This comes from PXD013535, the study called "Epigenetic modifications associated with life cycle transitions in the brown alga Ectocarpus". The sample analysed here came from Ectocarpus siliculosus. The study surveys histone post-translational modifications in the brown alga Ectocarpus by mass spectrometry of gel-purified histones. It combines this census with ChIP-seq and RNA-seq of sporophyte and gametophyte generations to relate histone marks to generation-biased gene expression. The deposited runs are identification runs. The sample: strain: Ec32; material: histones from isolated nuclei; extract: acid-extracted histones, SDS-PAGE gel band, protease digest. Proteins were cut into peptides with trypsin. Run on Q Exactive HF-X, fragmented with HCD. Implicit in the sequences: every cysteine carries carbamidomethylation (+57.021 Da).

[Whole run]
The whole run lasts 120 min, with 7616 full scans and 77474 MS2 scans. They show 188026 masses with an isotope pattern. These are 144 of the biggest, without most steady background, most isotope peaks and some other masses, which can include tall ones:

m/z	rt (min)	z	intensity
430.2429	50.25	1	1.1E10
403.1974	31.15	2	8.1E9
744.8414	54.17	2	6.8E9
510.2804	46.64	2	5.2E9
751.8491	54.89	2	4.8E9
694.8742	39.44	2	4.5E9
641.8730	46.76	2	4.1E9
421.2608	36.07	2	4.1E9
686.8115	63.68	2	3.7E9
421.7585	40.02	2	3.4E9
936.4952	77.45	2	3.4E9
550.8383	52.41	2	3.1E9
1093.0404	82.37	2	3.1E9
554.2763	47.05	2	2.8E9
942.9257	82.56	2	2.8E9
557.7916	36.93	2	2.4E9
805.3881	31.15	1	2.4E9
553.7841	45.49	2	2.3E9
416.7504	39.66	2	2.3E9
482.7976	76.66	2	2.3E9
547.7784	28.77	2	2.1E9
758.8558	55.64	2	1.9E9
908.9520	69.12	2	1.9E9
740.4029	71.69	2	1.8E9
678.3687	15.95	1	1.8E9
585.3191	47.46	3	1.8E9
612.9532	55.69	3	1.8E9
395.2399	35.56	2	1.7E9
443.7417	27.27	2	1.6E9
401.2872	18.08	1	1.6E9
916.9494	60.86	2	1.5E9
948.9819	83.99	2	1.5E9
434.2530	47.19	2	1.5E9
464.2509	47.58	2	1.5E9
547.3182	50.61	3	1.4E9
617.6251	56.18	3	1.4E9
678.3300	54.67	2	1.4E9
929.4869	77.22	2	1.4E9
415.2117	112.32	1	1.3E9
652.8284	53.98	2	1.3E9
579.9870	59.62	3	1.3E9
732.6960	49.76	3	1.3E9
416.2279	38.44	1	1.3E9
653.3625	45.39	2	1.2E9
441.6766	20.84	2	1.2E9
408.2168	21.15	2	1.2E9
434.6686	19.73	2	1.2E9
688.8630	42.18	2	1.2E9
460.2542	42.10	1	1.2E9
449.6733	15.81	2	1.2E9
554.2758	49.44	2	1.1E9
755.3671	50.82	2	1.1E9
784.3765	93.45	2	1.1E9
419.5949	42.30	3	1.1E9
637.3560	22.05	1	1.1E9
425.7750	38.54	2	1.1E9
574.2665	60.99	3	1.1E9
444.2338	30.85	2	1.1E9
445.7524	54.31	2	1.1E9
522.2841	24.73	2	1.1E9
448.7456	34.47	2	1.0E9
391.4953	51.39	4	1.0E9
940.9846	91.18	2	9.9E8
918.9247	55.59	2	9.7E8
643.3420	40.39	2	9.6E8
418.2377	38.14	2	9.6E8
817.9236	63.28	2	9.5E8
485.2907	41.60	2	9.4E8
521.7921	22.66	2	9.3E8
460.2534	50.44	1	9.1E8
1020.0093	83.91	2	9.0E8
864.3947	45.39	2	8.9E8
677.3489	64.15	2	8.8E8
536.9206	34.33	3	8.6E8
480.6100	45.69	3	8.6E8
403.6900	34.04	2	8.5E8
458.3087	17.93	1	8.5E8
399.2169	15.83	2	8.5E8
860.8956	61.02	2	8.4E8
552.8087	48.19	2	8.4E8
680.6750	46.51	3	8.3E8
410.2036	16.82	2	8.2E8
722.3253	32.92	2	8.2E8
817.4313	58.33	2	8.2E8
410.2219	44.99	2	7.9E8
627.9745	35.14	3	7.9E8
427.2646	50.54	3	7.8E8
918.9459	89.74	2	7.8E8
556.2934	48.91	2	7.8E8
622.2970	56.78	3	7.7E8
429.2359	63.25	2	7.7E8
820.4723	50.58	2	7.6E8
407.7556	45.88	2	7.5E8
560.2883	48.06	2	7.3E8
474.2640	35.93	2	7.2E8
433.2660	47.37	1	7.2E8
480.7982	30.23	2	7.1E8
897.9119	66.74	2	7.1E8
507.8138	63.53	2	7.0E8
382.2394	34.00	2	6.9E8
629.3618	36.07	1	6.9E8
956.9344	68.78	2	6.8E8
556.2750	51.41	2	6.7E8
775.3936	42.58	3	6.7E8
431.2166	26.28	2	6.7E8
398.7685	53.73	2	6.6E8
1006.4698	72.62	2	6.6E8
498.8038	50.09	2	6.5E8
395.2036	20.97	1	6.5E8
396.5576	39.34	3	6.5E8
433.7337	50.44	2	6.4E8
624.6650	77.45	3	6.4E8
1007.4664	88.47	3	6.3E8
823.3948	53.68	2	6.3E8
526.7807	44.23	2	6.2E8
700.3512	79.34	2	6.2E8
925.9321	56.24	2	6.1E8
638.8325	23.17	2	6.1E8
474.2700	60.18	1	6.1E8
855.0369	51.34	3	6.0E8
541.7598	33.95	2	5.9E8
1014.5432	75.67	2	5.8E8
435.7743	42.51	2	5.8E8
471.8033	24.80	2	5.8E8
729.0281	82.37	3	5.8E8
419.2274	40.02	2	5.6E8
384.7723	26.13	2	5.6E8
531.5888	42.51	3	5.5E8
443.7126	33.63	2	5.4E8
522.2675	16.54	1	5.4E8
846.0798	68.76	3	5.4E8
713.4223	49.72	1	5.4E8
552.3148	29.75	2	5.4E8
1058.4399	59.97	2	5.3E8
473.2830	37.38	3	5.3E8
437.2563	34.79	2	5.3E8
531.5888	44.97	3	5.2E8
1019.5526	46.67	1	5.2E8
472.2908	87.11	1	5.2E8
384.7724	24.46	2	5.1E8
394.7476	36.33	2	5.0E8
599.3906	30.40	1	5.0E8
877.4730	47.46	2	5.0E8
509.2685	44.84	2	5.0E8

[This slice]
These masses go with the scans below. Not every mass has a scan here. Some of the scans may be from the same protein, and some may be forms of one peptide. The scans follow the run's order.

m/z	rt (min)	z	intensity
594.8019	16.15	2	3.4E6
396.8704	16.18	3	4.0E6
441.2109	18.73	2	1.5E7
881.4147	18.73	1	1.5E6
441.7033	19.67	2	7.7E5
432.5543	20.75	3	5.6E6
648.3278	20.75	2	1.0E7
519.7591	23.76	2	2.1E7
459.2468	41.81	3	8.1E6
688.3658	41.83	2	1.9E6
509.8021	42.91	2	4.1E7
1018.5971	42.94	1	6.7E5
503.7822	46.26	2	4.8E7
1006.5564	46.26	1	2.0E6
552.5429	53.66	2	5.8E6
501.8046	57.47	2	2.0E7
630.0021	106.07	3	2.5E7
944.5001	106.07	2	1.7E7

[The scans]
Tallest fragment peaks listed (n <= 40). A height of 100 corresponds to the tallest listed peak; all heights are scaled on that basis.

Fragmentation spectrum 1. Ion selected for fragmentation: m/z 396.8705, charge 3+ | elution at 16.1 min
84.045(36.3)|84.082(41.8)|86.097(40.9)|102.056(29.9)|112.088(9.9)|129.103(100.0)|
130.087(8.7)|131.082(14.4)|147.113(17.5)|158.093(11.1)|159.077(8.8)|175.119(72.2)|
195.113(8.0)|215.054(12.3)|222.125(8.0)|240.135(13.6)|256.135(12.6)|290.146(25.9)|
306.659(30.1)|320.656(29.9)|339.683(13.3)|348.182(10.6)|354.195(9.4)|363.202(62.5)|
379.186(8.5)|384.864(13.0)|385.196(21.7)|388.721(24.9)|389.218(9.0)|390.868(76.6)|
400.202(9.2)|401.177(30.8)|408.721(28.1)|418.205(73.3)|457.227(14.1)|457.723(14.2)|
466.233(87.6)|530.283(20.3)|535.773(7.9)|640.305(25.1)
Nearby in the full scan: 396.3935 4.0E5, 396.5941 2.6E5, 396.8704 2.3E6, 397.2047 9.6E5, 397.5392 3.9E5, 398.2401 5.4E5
Peptide: EKDREIQDR
Probability: 0.99
Source protein: Uncharacterized protein (Esi_0062_0090, D8LR53)
Fragment ions:
84.05	Imm-E-H2O
84.08	Imm-K-NH3
86.10	Imm-L/I
102.06	a1
112.09	Imm-R-NH3
158.09	y1-NH3
175.12	y1
240.14	b2-H2O
256.14	b4-H2O++
290.15	y2
320.66	b5-H2O++
390.87	parent-H2O+++
401.18	y3-NH3
408.72	y6++
418.21	y3
457.23	y7-H2O++
457.72	y7-NH3++
466.23	y7++
530.28	y8++
640.31	b5-H2O

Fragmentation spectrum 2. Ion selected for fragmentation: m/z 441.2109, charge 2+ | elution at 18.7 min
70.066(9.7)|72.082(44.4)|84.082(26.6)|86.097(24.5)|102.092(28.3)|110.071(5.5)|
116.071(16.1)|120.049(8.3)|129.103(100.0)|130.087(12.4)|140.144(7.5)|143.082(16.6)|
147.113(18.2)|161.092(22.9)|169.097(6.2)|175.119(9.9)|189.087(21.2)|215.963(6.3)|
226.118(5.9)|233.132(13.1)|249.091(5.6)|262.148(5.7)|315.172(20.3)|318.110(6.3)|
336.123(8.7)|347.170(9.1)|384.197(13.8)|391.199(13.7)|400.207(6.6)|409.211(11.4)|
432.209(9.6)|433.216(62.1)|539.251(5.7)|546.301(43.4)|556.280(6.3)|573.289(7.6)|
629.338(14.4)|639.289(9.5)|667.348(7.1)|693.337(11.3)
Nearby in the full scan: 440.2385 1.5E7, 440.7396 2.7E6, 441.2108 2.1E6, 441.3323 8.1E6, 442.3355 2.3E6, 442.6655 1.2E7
Peptide: STM[Oxidation]IGNSR
Probability: 0.99
Source protein: Uncharacterized protein (Esi_0062_0090, D8LR53)
Fragment ions:
86.10	Imm-L/I
161.09	a2
175.12	y1
189.09	b2
262.15	y2
315.17	y6-CH4SO++
318.11	b3-H2O
336.12	b3
347.17	y6++
409.21	parent-CH4SO++
432.21	parent-H2O++
433.22	y4
546.30	y5
629.34	y6-CH4SO
693.34	y6

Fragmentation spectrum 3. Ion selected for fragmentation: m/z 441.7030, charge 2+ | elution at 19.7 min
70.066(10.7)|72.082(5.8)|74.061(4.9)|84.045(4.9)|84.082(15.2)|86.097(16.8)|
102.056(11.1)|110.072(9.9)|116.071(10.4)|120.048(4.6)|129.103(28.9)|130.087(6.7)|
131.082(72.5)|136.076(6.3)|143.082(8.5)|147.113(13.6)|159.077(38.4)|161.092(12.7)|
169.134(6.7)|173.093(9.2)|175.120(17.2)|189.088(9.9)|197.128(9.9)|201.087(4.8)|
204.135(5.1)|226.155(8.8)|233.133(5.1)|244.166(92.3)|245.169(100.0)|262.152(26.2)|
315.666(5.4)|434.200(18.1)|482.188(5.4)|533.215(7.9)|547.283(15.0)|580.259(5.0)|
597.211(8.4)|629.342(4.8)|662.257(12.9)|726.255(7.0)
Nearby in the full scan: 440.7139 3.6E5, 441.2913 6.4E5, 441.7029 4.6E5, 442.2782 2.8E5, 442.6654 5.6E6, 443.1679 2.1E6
Relative to scan 2, the neutral mass is about 0.98 Da heavier. Recurring here: scan 2's b2, y1 and y2. Shifted by that mass: that scan's y4 to 434.20, y5 to 547.28.
Peptide: STM[Oxidation]IGN[Deamidated]SR
Probability: 0.98
Source protein: Uncharacterized protein (Esi_0062_0090, D8LR53)
Fragment ions:
74.06	Imm-T
86.10	Imm-L/I
161.09	a2
175.12	y1
189.09	b2
262.15	y2
434.20	y4
547.28	y5

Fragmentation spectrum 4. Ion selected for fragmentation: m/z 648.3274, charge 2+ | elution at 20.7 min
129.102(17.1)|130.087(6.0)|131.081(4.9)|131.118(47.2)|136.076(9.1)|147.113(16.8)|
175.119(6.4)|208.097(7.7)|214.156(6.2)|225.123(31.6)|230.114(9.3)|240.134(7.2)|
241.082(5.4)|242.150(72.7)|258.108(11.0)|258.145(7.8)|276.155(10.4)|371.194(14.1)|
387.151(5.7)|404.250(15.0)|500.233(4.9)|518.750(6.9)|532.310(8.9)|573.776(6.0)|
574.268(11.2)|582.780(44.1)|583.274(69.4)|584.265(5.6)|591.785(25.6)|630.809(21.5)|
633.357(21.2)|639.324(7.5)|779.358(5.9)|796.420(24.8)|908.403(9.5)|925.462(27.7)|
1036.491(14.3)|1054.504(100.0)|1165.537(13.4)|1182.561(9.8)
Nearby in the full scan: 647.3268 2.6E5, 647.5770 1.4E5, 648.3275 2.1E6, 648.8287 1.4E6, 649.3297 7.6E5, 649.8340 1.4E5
Peptide: IQEEYTQKEK
Probability: 0.99
Source protein: Uncharacterized protein (Esi_0062_0090, D8LR53)
Fragment ions:
129.10	y1-H2O
130.09	y1-NH3
136.08	Imm-Y
147.11	y1
214.16	a2
225.12	b2-NH3
230.11	internal TQ
242.15	b2
258.11	internal QE
258.15	y2-H2O
276.16	y2
371.19	b3
387.15	internal QEE
404.25	y3
500.23	b4
518.75	y8-H2O++
532.31	y4
582.78	y9-H2O++
583.27	y9-NH3++
591.79	y9++
633.36	y5
639.32	parent-H2O++
796.42	y6
925.46	y7
1036.49	y8-H2O
1054.50	y8
1165.54	y9-NH3
1182.56	y9

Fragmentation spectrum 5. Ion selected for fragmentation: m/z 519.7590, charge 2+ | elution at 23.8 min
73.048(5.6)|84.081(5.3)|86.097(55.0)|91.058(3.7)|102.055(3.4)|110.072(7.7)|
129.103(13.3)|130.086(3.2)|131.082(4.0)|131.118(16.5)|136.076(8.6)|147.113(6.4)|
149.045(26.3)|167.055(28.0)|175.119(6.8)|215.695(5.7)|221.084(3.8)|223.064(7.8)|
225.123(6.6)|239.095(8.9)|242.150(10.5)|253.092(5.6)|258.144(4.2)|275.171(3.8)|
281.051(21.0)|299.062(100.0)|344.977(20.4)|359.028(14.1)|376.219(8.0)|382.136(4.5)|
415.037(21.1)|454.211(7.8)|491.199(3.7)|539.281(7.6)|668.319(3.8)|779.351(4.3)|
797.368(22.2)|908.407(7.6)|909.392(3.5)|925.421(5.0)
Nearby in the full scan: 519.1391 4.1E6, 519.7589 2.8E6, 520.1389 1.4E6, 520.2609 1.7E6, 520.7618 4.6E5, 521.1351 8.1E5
Compared with scan 4, the neutral mass is about 257.14 Da lighter. Recurring here: scan 4's b2 and y1. Moved by the same mass: scan 4's y4 to 275.17 (y2 here), y5 to 376.22 (y3 here), y6 to 539.28 (y4 here), y7 to 668.32 (y5 here), y8 to 797.37 (y6 here).
Peptide: IQEEYTQK
Probability: 0.99
Source protein: Uncharacterized protein (Esi_0062_0090, D8LR53)
Fragment ions:
84.08	Imm-K-NH3
86.10	Imm-L/I
102.06	Imm-E
129.10	y1-H2O
130.09	y1-NH3
136.08	Imm-Y
147.11	y1
225.12	b2-NH3
242.15	b2
258.14	y2-NH3
275.17	y2
376.22	y3
454.21	y7-H2O++
539.28	y4
668.32	y5
779.35	y6-H2O
797.37	y6
908.41	y7-NH3
925.42	y7

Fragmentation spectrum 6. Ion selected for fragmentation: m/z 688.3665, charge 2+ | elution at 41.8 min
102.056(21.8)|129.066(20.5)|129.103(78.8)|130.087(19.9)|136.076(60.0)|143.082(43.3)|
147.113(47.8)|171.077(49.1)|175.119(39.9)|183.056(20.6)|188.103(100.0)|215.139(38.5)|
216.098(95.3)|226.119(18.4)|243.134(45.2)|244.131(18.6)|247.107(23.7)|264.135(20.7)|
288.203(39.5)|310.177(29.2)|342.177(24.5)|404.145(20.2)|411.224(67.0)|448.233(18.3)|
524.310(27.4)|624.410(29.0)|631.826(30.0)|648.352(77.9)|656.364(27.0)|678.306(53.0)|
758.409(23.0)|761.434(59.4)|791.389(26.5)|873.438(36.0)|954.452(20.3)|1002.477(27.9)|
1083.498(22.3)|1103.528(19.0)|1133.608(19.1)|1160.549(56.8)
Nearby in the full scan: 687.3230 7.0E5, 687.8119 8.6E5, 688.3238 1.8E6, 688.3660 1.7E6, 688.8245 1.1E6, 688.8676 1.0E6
Peptide: IEEDKITVICR
Probability: 0.99
Source protein: Uncharacterized protein (Esi_0062_0090, D8LR53)
Fragment ions:
102.06	Imm-E
175.12	y1
215.14	a2
243.13	b2
448.23	y3
631.83	y10++
648.35	y5
761.43	y6
1133.61	y9
Another precursor seems to contribute: QYEYISTDEAR [z=2] - y6 678.31, y7 791.39, y8 954.45, y9 1083.50

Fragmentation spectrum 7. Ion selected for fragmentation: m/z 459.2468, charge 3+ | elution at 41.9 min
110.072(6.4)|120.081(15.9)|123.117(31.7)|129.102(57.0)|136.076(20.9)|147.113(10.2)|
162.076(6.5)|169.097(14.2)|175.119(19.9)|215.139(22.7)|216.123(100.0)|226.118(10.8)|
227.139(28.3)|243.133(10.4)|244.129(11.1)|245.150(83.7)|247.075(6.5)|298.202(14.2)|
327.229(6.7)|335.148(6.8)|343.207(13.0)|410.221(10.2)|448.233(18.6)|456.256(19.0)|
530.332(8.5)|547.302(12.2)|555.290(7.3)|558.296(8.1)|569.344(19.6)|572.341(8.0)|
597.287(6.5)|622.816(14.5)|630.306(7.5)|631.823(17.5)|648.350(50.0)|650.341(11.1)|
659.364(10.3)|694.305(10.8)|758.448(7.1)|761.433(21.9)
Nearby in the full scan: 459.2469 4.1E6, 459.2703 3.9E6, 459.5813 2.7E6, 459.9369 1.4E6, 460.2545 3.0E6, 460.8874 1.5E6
Same neutral mass as scan 6, in a different charge state and at about the same time. Recurring here: that scan's b2, y1, y3, y5, y6 and y10++.
Peptide: IEEDKITVICR
Probability: 0.99
Source protein: Uncharacterized protein (Esi_0062_0090, D8LR53)
Fragment ions:
175.12	y1
215.14	a2
243.13	b2
335.15	y2
448.23	y3
547.30	y4
558.30	y9-H2O++
597.29	b5-H2O
622.82	y10-H2O++
631.82	y10++
648.35	y5
761.43	y6

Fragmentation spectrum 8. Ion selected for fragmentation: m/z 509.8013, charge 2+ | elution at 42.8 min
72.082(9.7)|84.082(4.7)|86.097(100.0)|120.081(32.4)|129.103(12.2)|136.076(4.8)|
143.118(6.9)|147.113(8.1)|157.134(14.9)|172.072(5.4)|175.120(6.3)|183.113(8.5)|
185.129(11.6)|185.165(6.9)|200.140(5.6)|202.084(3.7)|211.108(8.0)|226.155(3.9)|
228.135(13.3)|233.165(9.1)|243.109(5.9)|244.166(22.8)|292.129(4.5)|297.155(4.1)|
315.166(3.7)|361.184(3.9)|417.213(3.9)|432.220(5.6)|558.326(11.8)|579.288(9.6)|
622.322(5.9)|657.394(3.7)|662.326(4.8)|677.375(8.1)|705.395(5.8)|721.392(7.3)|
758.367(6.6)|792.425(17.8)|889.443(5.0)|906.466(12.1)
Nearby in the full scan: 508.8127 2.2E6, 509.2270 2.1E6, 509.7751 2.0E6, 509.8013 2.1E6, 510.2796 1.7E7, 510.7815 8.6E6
Peptide: ALIVQSM[Oxidation]IK
Probability: 0.98
Source protein: Uncharacterized protein (Esi_0062_0090, D8LR53)
Fragment ions:
72.08	Imm-V
84.08	Imm-K-NH3
86.10	Imm-L/I
129.10	y1-H2O
147.11	y1
157.13	a2
185.13	b2
622.32	y5
657.39	y6-CH4SO
721.39	y6
Another precursor seems to contribute: INSFSNLPK [z=2] - b2 228.14, y2 244.17, b3 315.17, y5 558.33, y6 705.40, y7 792.43, y8 906.47

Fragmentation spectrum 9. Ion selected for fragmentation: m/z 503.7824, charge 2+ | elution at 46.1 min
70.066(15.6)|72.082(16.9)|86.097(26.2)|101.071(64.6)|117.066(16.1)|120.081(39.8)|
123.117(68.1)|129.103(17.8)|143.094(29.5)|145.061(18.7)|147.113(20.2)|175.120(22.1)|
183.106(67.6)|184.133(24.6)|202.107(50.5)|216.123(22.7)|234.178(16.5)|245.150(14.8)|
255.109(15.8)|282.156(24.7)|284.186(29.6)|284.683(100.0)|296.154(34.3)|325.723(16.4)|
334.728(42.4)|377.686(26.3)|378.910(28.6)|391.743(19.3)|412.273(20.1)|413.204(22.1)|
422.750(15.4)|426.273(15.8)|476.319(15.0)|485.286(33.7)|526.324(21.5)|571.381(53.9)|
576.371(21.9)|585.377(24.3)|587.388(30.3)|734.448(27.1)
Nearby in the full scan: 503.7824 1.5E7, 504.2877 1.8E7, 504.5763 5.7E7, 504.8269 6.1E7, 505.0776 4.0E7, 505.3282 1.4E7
Peptide: GSQYPTLLK
Probability: 0.99
Source protein: Uncharacterized protein (Esi_0062_0090, D8LR53)
Fragment ions:
70.07	Imm-P
86.10	Imm-L/I
101.07	Imm-Q
117.07	a2
129.10	y1-H2O
145.06	b2
147.11	y1
255.11	b3-H2O
422.75	y7-H2O++
571.38	y5
734.45	y6

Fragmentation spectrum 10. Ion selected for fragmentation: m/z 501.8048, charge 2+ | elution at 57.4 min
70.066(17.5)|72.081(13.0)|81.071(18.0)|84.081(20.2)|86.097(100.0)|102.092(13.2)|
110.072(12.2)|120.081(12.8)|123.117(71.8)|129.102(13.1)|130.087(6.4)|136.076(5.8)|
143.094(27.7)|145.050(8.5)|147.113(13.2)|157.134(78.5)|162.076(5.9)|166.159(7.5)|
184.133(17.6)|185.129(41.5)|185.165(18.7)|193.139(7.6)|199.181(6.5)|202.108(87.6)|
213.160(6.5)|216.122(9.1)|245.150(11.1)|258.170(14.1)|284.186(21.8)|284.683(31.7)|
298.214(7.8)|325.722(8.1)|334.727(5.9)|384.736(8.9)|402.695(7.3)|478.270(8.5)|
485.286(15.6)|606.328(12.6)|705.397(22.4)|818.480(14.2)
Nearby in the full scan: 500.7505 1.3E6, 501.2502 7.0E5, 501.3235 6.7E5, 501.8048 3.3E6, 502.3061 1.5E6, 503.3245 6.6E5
Against scan 8, the neutral mass is about 15.99 Da lighter. Recurring here: scan 8's b2 and y1. Moved by the same mass: scan 8's y5 to 606.33, y6 to 705.40.
Peptide: ALIVQSMIK
Probability: 0.99
Source protein: Uncharacterized protein (Esi_0062_0090, D8LR53)
Fragment ions:
72.08	Imm-V
84.08	Imm-K-NH3
86.10	Imm-L/I
129.10	y1-H2O
130.09	y1-NH3
147.11	y1
157.13	a2
185.13	b2
298.21	b3
478.27	y4
606.33	y5
705.40	y6
818.48	y7

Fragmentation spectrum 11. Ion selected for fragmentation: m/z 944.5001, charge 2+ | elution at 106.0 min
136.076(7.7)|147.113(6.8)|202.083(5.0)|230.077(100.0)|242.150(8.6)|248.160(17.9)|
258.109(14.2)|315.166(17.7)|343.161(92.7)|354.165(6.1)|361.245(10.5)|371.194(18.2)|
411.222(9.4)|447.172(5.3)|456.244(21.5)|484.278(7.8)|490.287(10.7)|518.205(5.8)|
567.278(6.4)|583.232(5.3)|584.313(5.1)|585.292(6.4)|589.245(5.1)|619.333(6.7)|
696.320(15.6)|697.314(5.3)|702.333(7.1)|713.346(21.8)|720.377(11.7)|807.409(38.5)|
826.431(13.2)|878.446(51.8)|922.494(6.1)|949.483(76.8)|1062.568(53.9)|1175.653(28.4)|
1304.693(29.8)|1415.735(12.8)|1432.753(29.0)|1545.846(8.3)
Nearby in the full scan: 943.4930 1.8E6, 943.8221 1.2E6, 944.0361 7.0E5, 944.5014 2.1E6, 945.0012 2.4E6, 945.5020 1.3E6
Peptide: DNLLQELLAASTEEITK
Probability: 0.99
Source protein: Uncharacterized protein (Esi_0062_0090, D8LR53)
Fragment ions:
147.11	y1
202.08	a2
230.08	b2
242.15	internal LQ
248.16	y2
258.11	internal QE
315.17	a3
343.16	b3
361.25	y3
371.19	internal LQE
447.17	internal STEE
456.24	b4
484.28	internal LLQE
490.29	y4
567.28	b5-NH3
619.33	y5
696.32	b6-NH3
713.35	b6
720.38	y6
807.41	y7
826.43	b7
878.45	y8
922.49	b8-NH3
949.48	y9
1062.57	y10
1175.65	y11
1304.69	y12
1415.74	y13-NH3
1432.75	y13
1545.85	y14

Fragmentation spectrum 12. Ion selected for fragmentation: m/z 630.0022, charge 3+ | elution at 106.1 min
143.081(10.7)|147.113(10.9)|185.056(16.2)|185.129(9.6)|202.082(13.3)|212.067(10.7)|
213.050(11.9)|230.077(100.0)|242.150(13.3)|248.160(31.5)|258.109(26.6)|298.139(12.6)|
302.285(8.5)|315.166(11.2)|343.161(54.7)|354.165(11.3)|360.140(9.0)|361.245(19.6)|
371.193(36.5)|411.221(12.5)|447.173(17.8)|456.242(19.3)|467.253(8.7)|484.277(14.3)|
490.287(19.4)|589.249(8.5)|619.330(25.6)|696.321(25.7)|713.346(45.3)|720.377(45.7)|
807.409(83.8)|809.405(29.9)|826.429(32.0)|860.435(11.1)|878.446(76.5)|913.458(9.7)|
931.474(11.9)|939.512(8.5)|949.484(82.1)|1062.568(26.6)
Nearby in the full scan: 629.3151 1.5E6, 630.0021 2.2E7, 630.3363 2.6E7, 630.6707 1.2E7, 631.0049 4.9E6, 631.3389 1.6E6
The same neutral mass as scan 11, in a different charge state and at about the same time. The peaks in common include scan 11's y3, y4, y5, y6, y7, y8, y9 and y10.
Peptide: DNLLQELLAASTEEITK
Probability: 0.99
Source protein: Uncharacterized protein (Esi_0062_0090, D8LR53)
Fragment ions:
143.08	internal AA
147.11	y1
185.13	internal LA
202.08	a2
212.07	b2-H2O
213.05	b2-NH3
230.08	b2
242.15	internal LQ
248.16	y2
258.11	internal QE
315.17	a3
343.16	b3
360.14	internal TEE
361.25	y3
371.19	internal LQE
447.17	internal STEE
456.24	b4
484.28	internal LLQE
490.29	y4
619.33	y5
696.32	b6-NH3
713.35	b6
720.38	y6
807.41	y7
809.41	b7-NH3
826.43	b7
860.44	y8-H2O
878.45	y8
931.47	y9-H2O
939.51	b8
949.48	y9
1062.57	y10

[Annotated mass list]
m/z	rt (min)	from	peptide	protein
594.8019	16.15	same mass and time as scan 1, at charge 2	EKDREIQDR	Uncharacterized protein (D8LR53)
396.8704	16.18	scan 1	EKDREIQDR	Uncharacterized protein (D8LR53)
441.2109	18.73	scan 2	STM[Oxidation]IGNSR	Uncharacterized protein (D8LR53)
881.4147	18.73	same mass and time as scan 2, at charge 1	STM[Oxidation]IGNSR	Uncharacterized protein (D8LR53)
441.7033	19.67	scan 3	STM[Oxidation]IGN[Deamidated]SR	Uncharacterized protein (D8LR53)
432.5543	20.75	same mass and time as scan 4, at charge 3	IQEEYTQKEK	Uncharacterized protein (D8LR53)
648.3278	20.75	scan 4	IQEEYTQKEK	Uncharacterized protein (D8LR53)
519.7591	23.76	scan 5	IQEEYTQK	Uncharacterized protein (D8LR53)
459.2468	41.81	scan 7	IEEDKITVICR	Uncharacterized protein (D8LR53)
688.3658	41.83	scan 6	IEEDKITVICR	Uncharacterized protein (D8LR53)
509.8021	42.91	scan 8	ALIVQSM[Oxidation]IK	Uncharacterized protein (D8LR53)
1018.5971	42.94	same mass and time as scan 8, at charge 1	ALIVQSM[Oxidation]IK	Uncharacterized protein (D8LR53)
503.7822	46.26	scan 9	GSQYPTLLK	Uncharacterized protein (D8LR53)
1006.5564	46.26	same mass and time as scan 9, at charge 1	GSQYPTLLK	Uncharacterized protein (D8LR53)
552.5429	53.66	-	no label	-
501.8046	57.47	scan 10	ALIVQSMIK	Uncharacterized protein (D8LR53)
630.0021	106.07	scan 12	DNLLQELLAASTEEITK	Uncharacterized protein (D8LR53)
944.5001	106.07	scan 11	DNLLQELLAASTEEITK	Uncharacterized protein (D8LR53)

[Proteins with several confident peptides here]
- Scans 1, 2, 3, 4, 5, 6, 7, 8, 9, 10, 11 and 12: 8 peptides of Uncharacterized protein (Esi_0062_0090, D8LR53). These scans cover residues 50-66, 70-77, 85-101 and 105-133 of its 223 residues.